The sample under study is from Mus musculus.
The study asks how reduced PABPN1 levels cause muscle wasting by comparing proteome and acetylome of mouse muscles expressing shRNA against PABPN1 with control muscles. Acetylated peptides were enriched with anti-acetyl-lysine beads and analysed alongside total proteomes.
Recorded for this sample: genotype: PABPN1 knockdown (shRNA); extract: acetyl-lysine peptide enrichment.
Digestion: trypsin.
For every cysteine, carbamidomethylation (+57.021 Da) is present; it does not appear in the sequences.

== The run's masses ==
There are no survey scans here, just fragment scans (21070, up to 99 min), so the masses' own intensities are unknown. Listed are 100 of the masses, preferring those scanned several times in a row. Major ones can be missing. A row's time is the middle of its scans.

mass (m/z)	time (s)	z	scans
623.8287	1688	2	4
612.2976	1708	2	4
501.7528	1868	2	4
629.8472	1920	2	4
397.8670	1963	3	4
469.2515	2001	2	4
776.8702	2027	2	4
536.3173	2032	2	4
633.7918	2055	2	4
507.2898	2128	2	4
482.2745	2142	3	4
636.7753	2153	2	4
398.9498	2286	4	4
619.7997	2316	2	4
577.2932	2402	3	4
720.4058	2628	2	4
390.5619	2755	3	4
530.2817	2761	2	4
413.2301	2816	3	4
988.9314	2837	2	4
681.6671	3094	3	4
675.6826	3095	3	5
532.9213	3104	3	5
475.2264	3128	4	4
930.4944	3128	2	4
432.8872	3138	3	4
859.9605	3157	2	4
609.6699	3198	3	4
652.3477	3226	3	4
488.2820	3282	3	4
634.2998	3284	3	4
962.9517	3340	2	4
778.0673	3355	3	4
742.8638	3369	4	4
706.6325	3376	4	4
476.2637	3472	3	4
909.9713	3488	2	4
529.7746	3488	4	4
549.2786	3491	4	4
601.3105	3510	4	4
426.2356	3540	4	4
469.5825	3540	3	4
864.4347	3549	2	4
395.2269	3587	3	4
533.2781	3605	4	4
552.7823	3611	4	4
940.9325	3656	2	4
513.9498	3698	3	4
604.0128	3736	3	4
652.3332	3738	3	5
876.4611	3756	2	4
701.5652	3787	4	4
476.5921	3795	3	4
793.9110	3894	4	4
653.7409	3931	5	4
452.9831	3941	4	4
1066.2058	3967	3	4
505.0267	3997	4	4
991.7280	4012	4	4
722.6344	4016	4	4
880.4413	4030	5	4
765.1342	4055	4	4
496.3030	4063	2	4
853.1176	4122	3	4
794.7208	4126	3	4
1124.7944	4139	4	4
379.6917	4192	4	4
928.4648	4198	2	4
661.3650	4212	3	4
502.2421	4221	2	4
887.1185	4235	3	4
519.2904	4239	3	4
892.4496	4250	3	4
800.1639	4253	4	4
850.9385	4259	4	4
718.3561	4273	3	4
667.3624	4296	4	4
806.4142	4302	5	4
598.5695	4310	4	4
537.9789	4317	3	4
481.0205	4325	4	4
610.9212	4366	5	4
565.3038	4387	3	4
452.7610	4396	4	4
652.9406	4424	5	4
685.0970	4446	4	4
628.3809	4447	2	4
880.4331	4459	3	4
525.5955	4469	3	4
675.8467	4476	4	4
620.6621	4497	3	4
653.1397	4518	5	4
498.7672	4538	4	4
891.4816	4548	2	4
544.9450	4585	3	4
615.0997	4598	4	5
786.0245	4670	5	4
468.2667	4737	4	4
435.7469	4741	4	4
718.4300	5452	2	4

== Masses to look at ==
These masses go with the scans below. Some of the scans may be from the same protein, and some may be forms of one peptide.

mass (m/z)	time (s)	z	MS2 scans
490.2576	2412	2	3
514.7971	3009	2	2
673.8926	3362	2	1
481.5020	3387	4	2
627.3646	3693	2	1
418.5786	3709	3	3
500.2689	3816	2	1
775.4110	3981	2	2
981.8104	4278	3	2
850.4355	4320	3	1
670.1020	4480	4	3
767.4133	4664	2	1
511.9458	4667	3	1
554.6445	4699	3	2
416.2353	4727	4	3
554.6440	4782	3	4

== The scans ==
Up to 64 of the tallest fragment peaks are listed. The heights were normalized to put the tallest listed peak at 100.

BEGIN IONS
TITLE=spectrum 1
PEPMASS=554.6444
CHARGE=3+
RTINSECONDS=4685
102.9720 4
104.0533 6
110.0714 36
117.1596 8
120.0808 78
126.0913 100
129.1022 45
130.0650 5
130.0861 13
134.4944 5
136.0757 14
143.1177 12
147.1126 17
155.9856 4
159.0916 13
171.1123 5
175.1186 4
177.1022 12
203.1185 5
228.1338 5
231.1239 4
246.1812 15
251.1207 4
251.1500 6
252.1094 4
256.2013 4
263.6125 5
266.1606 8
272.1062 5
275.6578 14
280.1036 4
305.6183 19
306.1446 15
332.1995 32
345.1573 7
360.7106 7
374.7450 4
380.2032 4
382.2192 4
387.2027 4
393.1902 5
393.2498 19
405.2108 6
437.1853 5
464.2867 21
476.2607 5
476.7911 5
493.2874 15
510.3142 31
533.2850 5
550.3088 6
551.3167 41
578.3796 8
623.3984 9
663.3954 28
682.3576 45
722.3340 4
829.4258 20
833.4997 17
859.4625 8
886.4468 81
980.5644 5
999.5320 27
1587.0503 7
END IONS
Assignments:
126.0913,K(ac)-NH3 immonium
886.4468,y8
120.0808,F immonium
682.3576,y6
129.1022,y1-H2O
551.3167,y5
110.0714,H immonium
332.1995,b5++
663.3954,b5
999.5320,y9
464.2867,y4
829.4258,y7
393.2498,y3
833.4997,b7
147.1126,y1
306.1446,SAF internal
493.2874,b4
246.1812,y2
130.0861,y1-NH3
143.1177,K(ac) immonium
266.1606,b2
104.0533,M immonium
405.2108,SAFV internal
980.5644,b8
228.1338,NL internal
476.2607,b4-NH3
437.1853,FMSA internal
171.1123,LG internal
380.2032,b3
252.1094,HN internal
Suggested sequence: KHNLK[+42.0106]LGFMSAFVK
Confidence in the match: confident, 99%

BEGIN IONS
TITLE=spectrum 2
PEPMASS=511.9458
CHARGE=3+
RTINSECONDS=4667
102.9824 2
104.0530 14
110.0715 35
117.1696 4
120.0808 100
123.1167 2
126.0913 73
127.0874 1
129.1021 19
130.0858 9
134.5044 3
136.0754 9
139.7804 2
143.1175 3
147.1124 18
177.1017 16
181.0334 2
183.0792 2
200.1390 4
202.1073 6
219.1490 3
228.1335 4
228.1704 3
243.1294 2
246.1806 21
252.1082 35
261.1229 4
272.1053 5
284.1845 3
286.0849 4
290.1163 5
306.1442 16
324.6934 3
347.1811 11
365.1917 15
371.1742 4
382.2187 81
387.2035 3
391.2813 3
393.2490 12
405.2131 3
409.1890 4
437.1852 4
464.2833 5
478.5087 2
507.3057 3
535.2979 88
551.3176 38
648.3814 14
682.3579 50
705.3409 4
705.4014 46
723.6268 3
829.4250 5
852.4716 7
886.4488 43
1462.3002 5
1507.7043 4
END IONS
Against scan 1, the neutral mass is about 128.10 Da lighter. Recurring here: scan 1's y1, y2, y3, y4, y5, y6, y7 and y8. Moved by the same mass: scan 1's b3 to 252.1082 (b2 here), b4 to 365.1917 (b3 here), b5 to 535.2979 (b4 here), b7 to 705.4014 (b6 here), b8 to 852.4716 (b7 here).
Assignments:
120.0808,F immonium
535.2979,b4
126.0913,K(ac)-NH3 immonium
682.3579,y6
705.4014,b6
886.4488,y8
551.3176,y5
252.1082,b2
110.0715,H immonium
246.1806,y2
129.1021,y1-H2O
147.1124,y1
306.1442,SAF internal
365.1917,b3
648.3814,b5
104.0530,M immonium
393.2490,y3
347.1811,b3-H2O
130.0858,y1-NH3
852.4716,b7
829.4250,y7
464.2833,y4
290.1163,MSA internal
272.1053,MSA-H2O internal
437.1852,FMSA internal
228.1335,NL internal
200.1390,NL-CO internal
507.3057,a4
324.6934,b5++
405.2131,SAFV internal
228.1704,y2-H2O
143.1175,K(ac) immonium
Suggested sequence: HNLK[+42.0106]LGFMSAFVK
Confidence in the match: confident, 99%

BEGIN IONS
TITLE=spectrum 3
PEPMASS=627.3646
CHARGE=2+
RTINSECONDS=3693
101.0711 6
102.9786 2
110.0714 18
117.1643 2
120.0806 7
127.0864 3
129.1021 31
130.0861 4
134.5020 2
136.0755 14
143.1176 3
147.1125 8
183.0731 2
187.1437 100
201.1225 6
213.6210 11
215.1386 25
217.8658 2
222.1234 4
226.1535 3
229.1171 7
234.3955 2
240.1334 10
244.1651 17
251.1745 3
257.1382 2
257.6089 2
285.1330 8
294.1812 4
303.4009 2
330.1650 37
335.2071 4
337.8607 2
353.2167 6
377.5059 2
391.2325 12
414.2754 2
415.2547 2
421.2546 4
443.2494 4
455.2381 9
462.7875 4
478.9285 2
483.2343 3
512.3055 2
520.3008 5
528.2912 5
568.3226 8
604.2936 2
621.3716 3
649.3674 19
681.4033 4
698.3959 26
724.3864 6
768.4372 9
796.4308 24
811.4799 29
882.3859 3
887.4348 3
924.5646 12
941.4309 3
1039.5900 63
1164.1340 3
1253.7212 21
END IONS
Assignments:
187.1437,a2
1039.5900,y8
330.1650,b3
129.1021,y1-H2O
811.4799,y6
698.3959,y5
215.1386,b2
1253.7212,precursor
110.0714,H immonium
244.1651,y2
391.2325,y3
924.5646,y7
455.2381,K[+42.0106]HF internal
147.1125,y1
568.3226,y9-NH3++
285.1330,HF internal
120.0806,F immonium
229.1171,LD internal
201.1225,LD-CO internal
520.3008,y8++
528.2912,y4
462.7875,y7++
130.0861,y1-NH3
443.2494,b4
421.2546,LK[+42.0106]H internal
143.1176,K(ac) immonium
226.1535,y2-H2O
512.3055,DILK[+42.0106] internal
415.2547,a4
257.1382,HF-CO internal
Suggested sequence: TLDILK[+42.0106]HFPK
Confidence in the match: confident, 99%

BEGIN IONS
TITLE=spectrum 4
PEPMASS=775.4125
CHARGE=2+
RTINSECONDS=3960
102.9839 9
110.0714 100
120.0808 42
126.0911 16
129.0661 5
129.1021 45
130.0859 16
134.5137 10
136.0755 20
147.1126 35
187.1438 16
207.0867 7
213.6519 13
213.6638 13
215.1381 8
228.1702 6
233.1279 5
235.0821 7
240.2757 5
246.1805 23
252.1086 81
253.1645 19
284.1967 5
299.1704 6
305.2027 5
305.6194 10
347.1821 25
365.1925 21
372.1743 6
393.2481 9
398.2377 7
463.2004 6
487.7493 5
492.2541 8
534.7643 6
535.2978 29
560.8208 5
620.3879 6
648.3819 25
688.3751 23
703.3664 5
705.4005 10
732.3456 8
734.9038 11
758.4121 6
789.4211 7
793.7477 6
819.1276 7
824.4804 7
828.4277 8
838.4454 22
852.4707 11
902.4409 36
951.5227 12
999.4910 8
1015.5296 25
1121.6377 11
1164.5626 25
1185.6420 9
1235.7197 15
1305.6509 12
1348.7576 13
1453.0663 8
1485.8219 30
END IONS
Relative to scan 2, this peptide measures about 15.99 Da heavier. The peaks in common include that scan's b3, b4, b5, b6, b7, y1, y2 and y3. Moved by the same mass: that scan's y8 to 902.4409.
Assignments:
110.0714,H immonium
252.1086,b2
129.1021,y1-H2O
120.0808,F immonium
902.4409,y8
147.1126,y1
535.2978,b4
1015.5296,y9
347.1821,b3-H2O
648.3819,b5
688.3751,b6-NH3
246.1805,y2
838.4454,y8-CH4SO
365.1925,b3
126.0911,K(ac)-NH3 immonium
130.0859,y1-NH3
1348.7576,y12-CH4SO
951.5227,y9-CH4SO
852.4707,b7
1121.6377,y10-CH4SO
705.4005,b6
393.2481,y3
1185.6420,y10
398.2377,NLK[+42.0106] internal
235.0821,b2-NH3
824.4804,a7
534.7643,b9-H2O++
620.3879,a5
228.1702,y2-H2O
284.1967,LK[+42.0106] internal
Suggested sequence: HNLK[+42.0106]LGFM[+15.9949]SAFVK
Confidence in the match: confident, 99%

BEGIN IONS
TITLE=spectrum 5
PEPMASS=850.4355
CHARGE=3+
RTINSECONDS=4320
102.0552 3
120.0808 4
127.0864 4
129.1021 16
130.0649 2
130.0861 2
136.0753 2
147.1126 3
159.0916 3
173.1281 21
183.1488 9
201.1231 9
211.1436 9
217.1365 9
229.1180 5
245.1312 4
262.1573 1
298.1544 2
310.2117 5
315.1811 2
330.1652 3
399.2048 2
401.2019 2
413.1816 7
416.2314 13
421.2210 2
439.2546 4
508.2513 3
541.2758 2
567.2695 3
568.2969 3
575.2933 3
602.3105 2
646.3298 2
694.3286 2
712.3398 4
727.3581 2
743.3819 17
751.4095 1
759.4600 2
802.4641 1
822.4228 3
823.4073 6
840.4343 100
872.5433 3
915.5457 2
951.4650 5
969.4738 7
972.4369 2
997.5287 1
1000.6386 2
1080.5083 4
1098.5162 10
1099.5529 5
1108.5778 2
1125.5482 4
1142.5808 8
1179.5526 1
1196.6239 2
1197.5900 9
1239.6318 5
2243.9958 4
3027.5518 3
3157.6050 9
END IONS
Assignments:
840.4343,y7
743.3819,y6
129.1021,y1-H2O
416.2314,b3
1098.5162,y9
211.1436,PL internal
201.1231,VE-CO internal
1197.5900,y10
183.1488,PL-CO internal
217.1365,a2
1142.5808,b8
969.4738,y8
413.1816,PWE internal
823.4073,y7-NH3
1239.6318,b9
229.1180,VE internal
951.4650,y8-H2O
310.2117,PLV internal
1080.5083,y9-H2O
245.1312,b2
1125.5482,b8-NH3
439.2546,EPLV internal
159.0916,W immonium
568.2969,PLVEE internal
575.2933,y4
508.2513,PPANQ internal
147.1126,y1
102.0552,E immonium
602.3105,b4
315.1811,y2-H2O
399.2048,b3-NH3
694.3286,PPANQW internal
646.3298,y5
130.0861,y1-NH3
541.2758,KPWE internal
Suggested sequence: MLK[+43.0058]WKPWEPLVEEPPANQWK
Confidence in the match: fairly confident, 90%

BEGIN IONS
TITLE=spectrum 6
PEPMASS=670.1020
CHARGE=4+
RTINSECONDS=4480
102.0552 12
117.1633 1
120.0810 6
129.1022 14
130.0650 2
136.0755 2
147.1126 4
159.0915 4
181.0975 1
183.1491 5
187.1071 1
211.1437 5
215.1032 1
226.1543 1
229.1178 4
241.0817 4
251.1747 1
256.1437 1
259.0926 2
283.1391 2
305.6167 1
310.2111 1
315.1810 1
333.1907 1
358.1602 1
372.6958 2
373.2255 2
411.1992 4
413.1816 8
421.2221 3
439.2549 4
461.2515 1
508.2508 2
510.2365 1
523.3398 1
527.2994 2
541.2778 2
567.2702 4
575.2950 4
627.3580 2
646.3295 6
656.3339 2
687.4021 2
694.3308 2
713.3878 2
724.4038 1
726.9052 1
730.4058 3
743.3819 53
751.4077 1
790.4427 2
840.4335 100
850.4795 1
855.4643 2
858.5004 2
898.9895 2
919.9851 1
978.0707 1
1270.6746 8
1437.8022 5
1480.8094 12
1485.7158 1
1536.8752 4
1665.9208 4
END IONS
Compared with scan 5, the neutral mass is about 128.09 Da heavier. Recurring here: that scan's y1, y4, y5, y6 and y7. Moved by the same mass: scan 5's b2 to 373.2255 (b3 here), b4 to 730.4058 (b5 here), b8 to 1270.6746 (b9 here).
Assignments:
840.4335,y7
743.3819,y6
129.1022,y1-H2O
1480.8094,b11
102.0552,E immonium
413.1816,PWE internal
1270.6746,b9
646.3295,y5
211.1437,PL internal
183.1491,PL-CO internal
411.1992,PANQ internal
229.1178,VE internal
439.2549,EPLV internal
241.0817,EE-H2O internal
147.1126,y1
575.2950,y4
159.0915,W immonium
730.4058,b5
790.4427,b12++
541.2778,KPWE internal
694.3308,PPANQW internal
283.1391,PAN internal
259.0926,EE internal
508.2508,PPANQ internal
858.5004,b6
527.2994,b12+++
373.2255,b3
333.1907,y2
310.2111,PLV internal
358.1602,VEE internal
461.2515,y3
226.1543,KP internal
315.1810,y2-H2O
510.2365,PWEP internal
Suggested sequence: KMLK[+43.0058]WKPWEPLVEEPPANQWK
Confidence in the match: leaning, 80%
Lower-ranked matches: KMLKWK[+43.0058]PWEPLVEEPPANQWK [doubtful, 5%]
The site of the modification is ambiguous.

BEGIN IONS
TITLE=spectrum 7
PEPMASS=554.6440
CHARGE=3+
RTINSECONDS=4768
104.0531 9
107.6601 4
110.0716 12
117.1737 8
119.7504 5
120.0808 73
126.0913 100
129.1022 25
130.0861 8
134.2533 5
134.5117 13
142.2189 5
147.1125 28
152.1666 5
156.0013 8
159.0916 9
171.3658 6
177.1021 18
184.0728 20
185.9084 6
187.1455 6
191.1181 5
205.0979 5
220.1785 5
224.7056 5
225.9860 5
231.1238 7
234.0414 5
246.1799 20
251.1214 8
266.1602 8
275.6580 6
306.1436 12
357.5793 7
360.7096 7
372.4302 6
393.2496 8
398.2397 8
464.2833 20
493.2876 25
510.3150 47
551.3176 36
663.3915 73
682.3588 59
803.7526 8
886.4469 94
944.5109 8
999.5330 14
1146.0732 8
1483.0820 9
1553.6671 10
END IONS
Same precursor as scan 1. Shared peaks include scan 1's y1, y2, y3, y4, y5, y6, y8 and y9.
Assignments:
126.0913,K(ac)-NH3 immonium
886.4469,y8
663.3915,b5
120.0808,F immonium
682.3588,y6
551.3176,y5
147.1125,y1
129.1022,y1-H2O
493.2876,b4
246.1799,y2
464.2833,y4
177.1021,GF-CO internal
999.5330,y9
306.1436,SAF internal
110.0716,H immonium
104.0531,M immonium
398.2397,NLK[+42.0106] internal
130.0861,y1-NH3
393.2496,y3
266.1602,b2
205.0979,GF internal
Suggested sequence: KHNLK[+42.0106]LGFMSAFVK
Confidence in the match: confident, 99%

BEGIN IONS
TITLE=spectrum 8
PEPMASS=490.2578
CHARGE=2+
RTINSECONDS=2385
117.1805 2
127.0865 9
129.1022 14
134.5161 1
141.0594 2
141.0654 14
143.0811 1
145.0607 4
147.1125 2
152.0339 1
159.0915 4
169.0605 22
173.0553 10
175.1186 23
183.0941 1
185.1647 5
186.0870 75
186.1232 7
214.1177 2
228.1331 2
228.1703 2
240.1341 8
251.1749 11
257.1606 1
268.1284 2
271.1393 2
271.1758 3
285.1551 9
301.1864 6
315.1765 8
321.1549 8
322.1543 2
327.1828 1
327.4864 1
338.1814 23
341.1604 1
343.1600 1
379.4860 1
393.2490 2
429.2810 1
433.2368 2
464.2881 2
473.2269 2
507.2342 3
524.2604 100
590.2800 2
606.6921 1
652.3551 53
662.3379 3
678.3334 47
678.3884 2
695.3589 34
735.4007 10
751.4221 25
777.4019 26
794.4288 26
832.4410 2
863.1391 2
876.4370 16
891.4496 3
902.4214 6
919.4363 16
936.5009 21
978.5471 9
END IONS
Assignments: nothing assigned
Suggested sequence: no reliable match

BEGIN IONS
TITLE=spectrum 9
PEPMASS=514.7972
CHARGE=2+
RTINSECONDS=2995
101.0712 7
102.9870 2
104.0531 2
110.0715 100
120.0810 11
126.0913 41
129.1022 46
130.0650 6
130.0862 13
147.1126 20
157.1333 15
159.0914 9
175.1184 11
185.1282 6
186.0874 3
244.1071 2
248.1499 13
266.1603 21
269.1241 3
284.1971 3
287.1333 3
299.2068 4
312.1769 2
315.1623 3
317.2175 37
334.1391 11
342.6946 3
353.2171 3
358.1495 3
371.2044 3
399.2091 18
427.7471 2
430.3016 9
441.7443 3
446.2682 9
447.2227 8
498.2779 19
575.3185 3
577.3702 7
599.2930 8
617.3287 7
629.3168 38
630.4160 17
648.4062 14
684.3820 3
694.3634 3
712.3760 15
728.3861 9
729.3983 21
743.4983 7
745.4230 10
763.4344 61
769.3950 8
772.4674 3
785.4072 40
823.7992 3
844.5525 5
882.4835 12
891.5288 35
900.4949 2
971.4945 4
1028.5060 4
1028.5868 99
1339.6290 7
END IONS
Assignments:
110.0715,H immonium
1028.5868,precursor
763.4344,y6
129.1022,y1-H2O
126.0913,K(ac)-NH3 immonium
317.2175,y2
891.5288,y7
266.1603,b2
147.1126,y1
712.3760,b6
648.4062,y5
130.0862,y1-NH3
248.1499,b2-H2O
882.4835,b7
120.0810,F immonium
334.1391,DAF internal
745.4230,y6-H2O
430.3016,y3
446.2682,y7++
447.2227,DAFL internal
599.2930,b5
577.3702,y4
299.2068,y2-H2O
694.3634,b6-H2O
684.3820,a6
284.1971,LK[+42.0106] internal
441.7443,b7++
Suggested sequence: HKDAFLK[+42.0106]K
Confidence in the match: confident, 99%
Probable second peptide in the scan: LAQSNGWGVMVSHR (3+), giving y1 175.1184, b2 185.1282, y2 312.1769, y3 399.2091, y4 498.2779, y5 629.3168, y6 728.3861, y7 785.4072, y9 1028.5060

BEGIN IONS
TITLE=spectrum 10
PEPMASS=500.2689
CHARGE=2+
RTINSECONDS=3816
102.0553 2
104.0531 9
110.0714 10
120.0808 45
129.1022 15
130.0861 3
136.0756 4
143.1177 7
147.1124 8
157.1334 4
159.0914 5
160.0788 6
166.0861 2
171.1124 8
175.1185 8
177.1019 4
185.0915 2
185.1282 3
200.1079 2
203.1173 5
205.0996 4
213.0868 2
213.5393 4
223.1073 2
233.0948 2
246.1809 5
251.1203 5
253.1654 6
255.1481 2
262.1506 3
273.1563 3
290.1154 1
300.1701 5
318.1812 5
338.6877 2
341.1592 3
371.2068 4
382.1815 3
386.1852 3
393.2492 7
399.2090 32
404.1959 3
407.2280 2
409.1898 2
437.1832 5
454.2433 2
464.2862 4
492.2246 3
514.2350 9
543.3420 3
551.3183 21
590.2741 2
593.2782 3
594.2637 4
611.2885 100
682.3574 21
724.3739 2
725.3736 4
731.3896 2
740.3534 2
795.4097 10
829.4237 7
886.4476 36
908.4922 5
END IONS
Compared with scan 2, this peptide measures about 534.29 Da lighter. Shared peaks include that scan's y1, y2, y3, y4, y5, y6, y7 and y8. Moved by the same mass: that scan's b6 to 171.1124 (b2 here), b7 to 318.1812 (b3 here).
Assignments:
120.0808,F immonium
886.4476,y8
551.3183,y5
682.3574,y6
129.1022,y1-H2O
104.0531,M immonium
171.1124,b2
147.1124,y1
829.4237,y7
143.1177,a2
393.2492,y3
437.1832,FMSA internal
318.1812,b3
300.1701,b3-H2O
246.1809,y2
464.2862,y4
130.0861,y1-NH3
290.1154,MSA internal
Suggested sequence: LGFMSAFVK
Confidence in the match: confident, 99%

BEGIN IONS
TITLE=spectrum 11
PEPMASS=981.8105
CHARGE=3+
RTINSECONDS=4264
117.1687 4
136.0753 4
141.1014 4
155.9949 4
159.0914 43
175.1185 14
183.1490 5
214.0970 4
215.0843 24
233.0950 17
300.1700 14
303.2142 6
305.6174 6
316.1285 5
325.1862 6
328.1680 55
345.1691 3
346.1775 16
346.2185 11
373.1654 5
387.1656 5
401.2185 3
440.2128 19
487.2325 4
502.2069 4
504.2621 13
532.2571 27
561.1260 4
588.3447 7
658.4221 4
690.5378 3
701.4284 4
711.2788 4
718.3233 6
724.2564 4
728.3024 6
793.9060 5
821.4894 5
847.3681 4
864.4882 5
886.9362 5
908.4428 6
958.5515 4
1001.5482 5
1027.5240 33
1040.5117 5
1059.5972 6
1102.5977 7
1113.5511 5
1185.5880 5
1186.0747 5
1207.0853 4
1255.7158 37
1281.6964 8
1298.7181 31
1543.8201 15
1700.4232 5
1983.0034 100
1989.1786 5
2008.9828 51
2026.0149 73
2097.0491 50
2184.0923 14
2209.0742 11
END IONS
Assignments: nothing assigned
Suggested sequence: unidentified

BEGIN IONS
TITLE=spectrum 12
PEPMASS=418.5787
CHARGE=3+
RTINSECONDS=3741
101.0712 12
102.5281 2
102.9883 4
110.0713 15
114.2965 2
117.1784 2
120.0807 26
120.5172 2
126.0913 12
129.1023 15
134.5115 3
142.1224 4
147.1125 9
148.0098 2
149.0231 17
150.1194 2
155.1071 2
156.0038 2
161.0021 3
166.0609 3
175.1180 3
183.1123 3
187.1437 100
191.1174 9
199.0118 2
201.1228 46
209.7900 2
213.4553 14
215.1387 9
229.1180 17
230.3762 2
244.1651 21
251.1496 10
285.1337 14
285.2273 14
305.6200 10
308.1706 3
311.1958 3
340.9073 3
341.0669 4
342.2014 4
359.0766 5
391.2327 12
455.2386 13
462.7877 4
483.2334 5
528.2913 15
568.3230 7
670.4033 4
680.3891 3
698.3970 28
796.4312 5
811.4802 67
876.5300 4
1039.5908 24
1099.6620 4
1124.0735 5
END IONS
The same neutral mass as scan 3, in a different charge state. Recurring here: scan 3's y1, y2, y3, y4, y5, y6, y7++ and y8.
Assignments:
187.1437,a2
811.4802,y6
201.1228,LD-CO internal
698.3970,y5
120.0807,F immonium
1039.5908,y8
244.1651,y2
229.1180,LD internal
110.0713,H immonium
528.2913,y4
129.1023,y1-H2O
285.1337,HF internal
455.2386,K[+42.0106]HF internal
126.0913,K(ac)-NH3 immonium
391.2327,y3
215.1387,b2
147.1125,y1
568.3230,y9-NH3++
462.7877,y7++
342.2014,LDI internal
308.1706,K[+42.0106]H internal
Suggested sequence: TLDILK[+42.0106]HFPK
Confidence in the match: confident, 99%

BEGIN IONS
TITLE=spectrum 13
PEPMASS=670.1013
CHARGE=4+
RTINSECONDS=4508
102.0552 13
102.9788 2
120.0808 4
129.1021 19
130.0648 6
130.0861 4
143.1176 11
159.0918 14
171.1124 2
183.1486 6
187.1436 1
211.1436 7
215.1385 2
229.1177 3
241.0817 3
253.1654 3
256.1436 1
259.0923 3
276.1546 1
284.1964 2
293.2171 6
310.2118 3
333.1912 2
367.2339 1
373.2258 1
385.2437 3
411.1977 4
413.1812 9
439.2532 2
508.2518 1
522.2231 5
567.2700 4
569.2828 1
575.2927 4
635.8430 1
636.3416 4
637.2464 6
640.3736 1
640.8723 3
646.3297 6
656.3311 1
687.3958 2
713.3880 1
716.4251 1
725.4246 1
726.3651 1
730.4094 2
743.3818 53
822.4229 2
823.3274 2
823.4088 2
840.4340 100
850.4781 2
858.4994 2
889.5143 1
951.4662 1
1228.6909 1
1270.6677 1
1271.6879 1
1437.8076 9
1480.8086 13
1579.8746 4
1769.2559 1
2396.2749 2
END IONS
Compared with scan 5, this peptide measures about 128.09 Da heavier. Shared peaks include scan 5's y4, y5, y6 and y7. Moved by the same mass: scan 5's b2 to 373.2258 (b3 here), b4 to 730.4094 (b5 here), b8 to 1270.6677 (b9 here).
Assignments:
840.4340,y7
743.3818,y6
129.1021,y1-H2O
159.0918,W immonium
102.0552,E immonium
1480.8086,b11
413.1812,PWE internal
211.1436,PL internal
183.1486,PL-CO internal
646.3297,y5
1579.8746,b12
411.1977,PANQ internal
575.2927,y4
130.0861,y1-NH3
229.1177,VE internal
241.0817,EE-H2O internal
310.2118,PLV internal
259.0923,EE internal
730.4094,b5
823.4088,y7-NH3
858.4994,b6
333.1912,y2
439.2532,EPLV internal
1270.6677,b9
951.4662,y8-H2O
508.2518,PPANQ internal
635.8430,b9++
373.2258,b3
Suggested sequence: KMLK[+43.0058]WKPWEPLVEEPPANQWK
Confidence in the match: tentative, 55%
Lower-ranked matches: KMLKWK[+43.0058]PWEPLVEEPPANQWK [doubtful, 30%]
The site of the modification is ambiguous.

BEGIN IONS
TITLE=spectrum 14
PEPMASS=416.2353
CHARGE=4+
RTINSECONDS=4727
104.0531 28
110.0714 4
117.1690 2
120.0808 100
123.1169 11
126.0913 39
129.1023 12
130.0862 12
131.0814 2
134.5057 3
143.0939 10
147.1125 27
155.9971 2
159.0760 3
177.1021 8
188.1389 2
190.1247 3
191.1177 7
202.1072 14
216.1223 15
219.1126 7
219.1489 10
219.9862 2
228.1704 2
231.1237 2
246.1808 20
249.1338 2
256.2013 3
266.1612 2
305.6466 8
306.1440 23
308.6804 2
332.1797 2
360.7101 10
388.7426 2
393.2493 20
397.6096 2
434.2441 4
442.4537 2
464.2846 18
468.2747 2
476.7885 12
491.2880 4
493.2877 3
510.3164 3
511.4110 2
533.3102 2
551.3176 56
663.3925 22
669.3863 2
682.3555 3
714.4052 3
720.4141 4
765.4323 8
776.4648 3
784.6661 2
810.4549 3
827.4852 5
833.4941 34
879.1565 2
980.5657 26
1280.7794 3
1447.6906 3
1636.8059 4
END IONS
The same neutral mass as scan 1, at another charge. The peaks in common include that scan's b7, b8, y1, y2, y3, y4, y5 and y6.
Assignments:
120.0808,F immonium
551.3176,y5
126.0913,K(ac)-NH3 immonium
833.4941,b7
104.0531,M immonium
147.1125,y1
980.5657,b8
306.1440,SAF internal
663.3925,b5
393.2493,y3
246.1808,y2
464.2846,y4
130.0862,y1-NH3
129.1023,y1-H2O
219.1126,AF internal
191.1177,AF-CO internal
110.0714,H immonium
159.0760,SA internal
682.3555,y6
493.2877,b4
388.7426,b6++
533.3102,y5-H2O
228.1704,y2-H2O
131.0814,SA-CO internal
249.1338,b2-NH3
266.1612,b2
Suggested sequence: KHNLK[+42.0106]LGFMSAFVK
Confidence in the match: confident, 99%

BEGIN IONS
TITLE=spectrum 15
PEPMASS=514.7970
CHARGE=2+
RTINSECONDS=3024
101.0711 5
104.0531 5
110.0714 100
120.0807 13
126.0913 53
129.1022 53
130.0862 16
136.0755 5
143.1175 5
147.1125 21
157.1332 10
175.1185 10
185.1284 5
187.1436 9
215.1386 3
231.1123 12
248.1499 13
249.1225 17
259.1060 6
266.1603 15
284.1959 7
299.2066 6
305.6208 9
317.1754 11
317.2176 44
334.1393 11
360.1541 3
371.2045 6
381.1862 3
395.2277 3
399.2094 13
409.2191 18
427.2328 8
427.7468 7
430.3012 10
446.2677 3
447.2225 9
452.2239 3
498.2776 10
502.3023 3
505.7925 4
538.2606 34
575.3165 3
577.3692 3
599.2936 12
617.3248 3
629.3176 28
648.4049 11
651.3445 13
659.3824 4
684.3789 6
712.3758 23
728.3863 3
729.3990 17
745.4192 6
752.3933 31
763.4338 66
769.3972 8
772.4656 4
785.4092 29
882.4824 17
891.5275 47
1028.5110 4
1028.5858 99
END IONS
Same precursor as scan 9 and at about the same time. Shared peaks include scan 9's y1, y2, y3, y4, y5, y6, y7 and y7++.
Assignments:
110.0714,H immonium
1028.5858,precursor
763.4338,y6
129.1022,y1-H2O
126.0913,K(ac)-NH3 immonium
891.5275,y7
317.2176,y2
712.3758,b6
147.1125,y1
882.4824,b7
130.0862,y1-NH3
266.1603,b2
120.0807,F immonium
248.1499,b2-H2O
599.2936,b5
334.1393,DAF internal
648.4049,y5
430.3012,y3
447.2225,DAFL internal
284.1959,LK[+42.0106] internal
684.3789,a6
299.2066,y2-H2O
745.4192,y6-H2O
143.1175,K(ac) immonium
505.7925,precursor-H2O++
446.2677,y7++
577.3692,y4
452.2239,b4
381.1862,b3
502.3023,AFLK[+42.0106] internal
Suggested sequence: HKDAFLK[+42.0106]K
Confidence in the match: confident, 99%
Probable second peptide in the scan: EFTLEFSR (2+), giving y1 175.1185, y3 409.2191, y4 538.2606, y5 651.3445, y6 752.3933

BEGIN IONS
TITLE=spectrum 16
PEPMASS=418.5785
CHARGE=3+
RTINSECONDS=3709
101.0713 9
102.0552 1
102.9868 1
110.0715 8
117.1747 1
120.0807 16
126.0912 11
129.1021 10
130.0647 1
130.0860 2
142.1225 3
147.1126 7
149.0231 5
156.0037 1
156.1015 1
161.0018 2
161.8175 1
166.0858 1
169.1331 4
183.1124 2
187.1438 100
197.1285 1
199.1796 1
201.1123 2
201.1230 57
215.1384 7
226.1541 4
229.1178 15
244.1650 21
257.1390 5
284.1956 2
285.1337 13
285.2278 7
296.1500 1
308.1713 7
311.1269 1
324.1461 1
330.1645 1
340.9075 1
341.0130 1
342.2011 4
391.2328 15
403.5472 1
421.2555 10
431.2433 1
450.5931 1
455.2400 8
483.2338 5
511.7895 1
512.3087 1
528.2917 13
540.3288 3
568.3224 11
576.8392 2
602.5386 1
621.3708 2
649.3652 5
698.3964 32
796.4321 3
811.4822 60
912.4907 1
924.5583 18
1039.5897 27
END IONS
The same precursor as scan 12. The peaks in common include scan 12's b2, y1, y2, y3, y4, y5, y6 and y8.
Assignments:
187.1438,a2
811.4822,y6
201.1230,LD-CO internal
698.3964,y5
1039.5897,y8
244.1650,y2
924.5583,y7
120.0807,F immonium
229.1178,LD internal
391.2328,y3
285.1337,HF internal
528.2917,y4
126.0912,K(ac)-NH3 immonium
568.3224,y9-NH3++
421.2555,LK[+42.0106]H internal
129.1021,y1-H2O
110.0715,H immonium
455.2400,K[+42.0106]HF internal
215.1384,b2
147.1126,y1
308.1713,K[+42.0106]H internal
257.1390,HF-CO internal
342.2011,LDI internal
226.1541,y2-H2O
576.8392,y9++
284.1956,LK[+42.0106] internal
130.0860,y1-NH3
512.3087,DILK[+42.0106] internal
330.1645,b3
511.7895,y8-NH3++
197.1285,b2-H2O
Suggested sequence: TLDILK[+42.0106]HFPK
Confidence in the match: confident, 99%

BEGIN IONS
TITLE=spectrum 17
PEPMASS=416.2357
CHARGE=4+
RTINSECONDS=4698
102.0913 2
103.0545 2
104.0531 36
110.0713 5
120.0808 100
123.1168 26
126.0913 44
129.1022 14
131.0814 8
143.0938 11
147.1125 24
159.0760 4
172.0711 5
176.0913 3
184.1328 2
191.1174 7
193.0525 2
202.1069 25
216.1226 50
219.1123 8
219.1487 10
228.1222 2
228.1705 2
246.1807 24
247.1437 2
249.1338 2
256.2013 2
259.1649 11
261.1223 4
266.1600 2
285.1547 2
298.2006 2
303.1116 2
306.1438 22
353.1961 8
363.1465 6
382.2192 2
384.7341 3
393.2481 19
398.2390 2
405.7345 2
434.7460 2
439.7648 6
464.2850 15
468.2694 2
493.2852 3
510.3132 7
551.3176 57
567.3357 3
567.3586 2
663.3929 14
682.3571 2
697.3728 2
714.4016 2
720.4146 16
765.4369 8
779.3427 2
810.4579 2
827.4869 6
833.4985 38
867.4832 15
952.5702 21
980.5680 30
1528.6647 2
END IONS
Same precursor as scan 14 and at about the same time. Recurring here: scan 14's b7, b8, y1, y2, y3, y4, y5 and y6.
Assignments:
120.0808,F immonium
551.3176,y5
126.0913,K(ac)-NH3 immonium
833.4985,b7
104.0531,M immonium
980.5680,b8
147.1125,y1
246.1807,y2
306.1438,SAF internal
952.5702,a8
393.2481,y3
464.2850,y4
129.1022,y1-H2O
663.3929,b5
219.1123,AF internal
131.0814,SA-CO internal
191.1174,AF-CO internal
110.0713,H immonium
159.0760,SA internal
493.2852,b4
682.3571,y6
266.1600,b2
249.1338,b2-NH3
398.2390,NLK[+42.0106] internal
228.1705,y2-H2O
247.1437,b4++
Suggested sequence: KHNLK[+42.0106]LGFMSAFVK
Confidence in the match: confident, 99%

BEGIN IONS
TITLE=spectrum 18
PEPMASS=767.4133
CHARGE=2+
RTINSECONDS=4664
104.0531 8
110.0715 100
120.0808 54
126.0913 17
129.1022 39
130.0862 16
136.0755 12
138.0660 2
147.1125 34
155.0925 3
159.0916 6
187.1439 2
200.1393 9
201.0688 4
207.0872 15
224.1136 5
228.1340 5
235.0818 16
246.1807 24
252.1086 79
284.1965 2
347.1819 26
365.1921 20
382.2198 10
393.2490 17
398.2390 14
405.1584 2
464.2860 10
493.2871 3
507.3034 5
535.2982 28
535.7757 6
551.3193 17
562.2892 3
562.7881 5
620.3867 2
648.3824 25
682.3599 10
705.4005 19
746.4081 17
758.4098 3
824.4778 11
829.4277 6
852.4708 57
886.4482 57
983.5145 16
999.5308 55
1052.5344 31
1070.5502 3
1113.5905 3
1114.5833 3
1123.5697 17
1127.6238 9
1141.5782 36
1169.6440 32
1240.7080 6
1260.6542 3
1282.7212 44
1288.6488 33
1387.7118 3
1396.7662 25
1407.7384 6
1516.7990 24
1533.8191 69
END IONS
Same neutral mass as scan 2, in a different charge state and at about the same time. The peaks in common include that scan's y1, y2, y3, y4, y5, y6, y7 and y8.
Assignments:
110.0715,H immonium
252.1086,b2
1533.8191,precursor
886.4482,y8
852.4708,b7
999.5308,y9
120.0808,F immonium
1282.7212,y11
129.1022,y1-H2O
1141.5782,b10
147.1125,y1
1288.6488,b11
1169.6440,y10
1052.5344,b9-H2O
535.2982,b4
347.1819,b3-H2O
1396.7662,y12
648.3824,b5
246.1807,y2
365.1921,b3
705.4005,b6
393.2490,y3
1123.5697,b10-H2O
551.3193,y5
126.0913,K(ac)-NH3 immonium
235.0818,b2-NH3
983.5145,b8
130.0862,y1-NH3
398.2390,NLK[+42.0106] internal
824.4778,a7
682.3599,y6
464.2860,y4
200.1393,NL-CO internal
104.0531,M immonium
829.4277,y7
535.7757,b9++
224.1136,a2
507.3034,a4
228.1340,NL internal
1387.7118,b12
1070.5502,b9
562.2892,b10-H2O++
758.4098,precursor-H2O++
1260.6542,a11
1113.5905,a10
284.1965,LK[+42.0106] internal
620.3867,a5
Suggested sequence: HNLK[+42.0106]LGFMSAFVK
Confidence in the match: confident, 99%

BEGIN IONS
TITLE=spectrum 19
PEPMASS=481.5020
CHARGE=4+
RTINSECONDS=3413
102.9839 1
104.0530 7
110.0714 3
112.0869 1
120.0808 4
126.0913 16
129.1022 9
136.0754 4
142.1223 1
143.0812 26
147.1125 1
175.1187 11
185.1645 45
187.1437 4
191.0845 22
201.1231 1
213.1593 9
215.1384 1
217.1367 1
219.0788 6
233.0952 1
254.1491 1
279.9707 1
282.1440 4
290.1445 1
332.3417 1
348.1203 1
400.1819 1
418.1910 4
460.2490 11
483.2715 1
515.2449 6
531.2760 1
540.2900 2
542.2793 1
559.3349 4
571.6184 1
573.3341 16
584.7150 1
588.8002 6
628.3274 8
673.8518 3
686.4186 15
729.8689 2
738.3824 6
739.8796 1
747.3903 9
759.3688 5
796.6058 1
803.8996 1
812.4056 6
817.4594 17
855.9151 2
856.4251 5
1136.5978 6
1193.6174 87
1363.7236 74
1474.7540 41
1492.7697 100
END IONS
Assignments: nothing assigned
Suggested sequence: unknown

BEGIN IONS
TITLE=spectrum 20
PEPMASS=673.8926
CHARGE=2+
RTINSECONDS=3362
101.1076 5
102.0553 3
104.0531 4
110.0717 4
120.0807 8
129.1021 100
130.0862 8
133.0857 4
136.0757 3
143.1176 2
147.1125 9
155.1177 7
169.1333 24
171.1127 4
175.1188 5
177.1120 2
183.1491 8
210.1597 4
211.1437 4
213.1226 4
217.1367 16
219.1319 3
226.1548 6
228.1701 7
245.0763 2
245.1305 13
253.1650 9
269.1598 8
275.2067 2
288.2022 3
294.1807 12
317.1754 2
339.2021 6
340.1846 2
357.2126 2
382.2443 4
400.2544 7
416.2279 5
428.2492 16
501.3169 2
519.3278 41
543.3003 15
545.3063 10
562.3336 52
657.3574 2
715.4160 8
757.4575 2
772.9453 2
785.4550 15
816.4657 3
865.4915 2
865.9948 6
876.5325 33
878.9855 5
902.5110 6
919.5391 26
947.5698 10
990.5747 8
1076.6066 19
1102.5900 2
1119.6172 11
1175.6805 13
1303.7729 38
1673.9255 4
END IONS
Assignments:
129.1021,y1-H2O
562.3336,y4
919.5391,y7
428.2492,b4
785.4550,b7
294.1807,y2
1119.6172,y9
545.3063,y4-NH3
147.1125,y1
130.0862,y1-NH3
990.5747,y8
120.0807,F immonium
400.2544,a4
228.1701,b2
339.2021,b3-H2O
902.5110,y7-NH3
416.2279,PK[+43.0058]F internal
101.1076,a1
210.1597,b2-H2O
382.2443,IPK[+43.0058] internal
211.1437,b2-NH3
102.0553,E immonium
357.2126,b3
1102.5900,y9-NH3
757.4575,a7
340.1846,b3-NH3
Suggested sequence: KVEAPFIPK[+43.0058]FK
Confidence in the match: fairly confident, 90%

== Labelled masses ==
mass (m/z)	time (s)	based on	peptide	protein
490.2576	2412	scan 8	not assigned	-
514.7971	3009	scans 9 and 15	HKDAFLK[+42.0106]K	Dlst
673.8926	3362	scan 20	KVEAPFIPK[+43.0058]FK	Prkaca
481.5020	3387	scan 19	not assigned	-
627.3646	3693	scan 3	TLDILK[+42.0106]HFPK	Ndufa5
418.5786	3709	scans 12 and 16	TLDILK[+42.0106]HFPK	Ndufa5
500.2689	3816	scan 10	LGFMSAFVK	Dlst
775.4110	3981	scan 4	HNLK[+42.0106]LGFM[+15.9949]SAFVK	Dlst
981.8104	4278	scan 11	not assigned	-
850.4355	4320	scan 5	MLK[+43.0058]WKPWEPLVEEPPANQWK	Ndufa5
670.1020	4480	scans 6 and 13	KMLK[+43.0058]WKPWEPLVEEPPANQWK (site uncertain)	Ndufa5
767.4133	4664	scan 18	HNLK[+42.0106]LGFMSAFVK	Dlst
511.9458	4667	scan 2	HNLK[+42.0106]LGFMSAFVK	Dlst
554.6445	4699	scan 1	KHNLK[+42.0106]LGFMSAFVK	Dlst
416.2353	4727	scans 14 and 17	KHNLK[+42.0106]LGFMSAFVK	Dlst
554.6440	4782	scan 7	KHNLK[+42.0106]LGFMSAFVK	Dlst

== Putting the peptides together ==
- Scans 1, 2, 4, 7, 9, 10, 14, 15, 17 and 18: 4 peptides of Dihydrolipoyllysine-residue succinyltransferase component of 2-oxoglutarate dehydrogenase complex, mitochondrial (Dlst, Q9D2G2). These scans cover residues 267-287 of its 454 residues.
- Scans 3, 5, 6, 12, 13 and 16: 3 peptides of NADH dehydrogenase [ubiquinone] 1 alpha subcomplex subunit 5 (Ndufa5, Q9CPP6). These scans cover residues 31-40 and 93-113 of its 116 residues.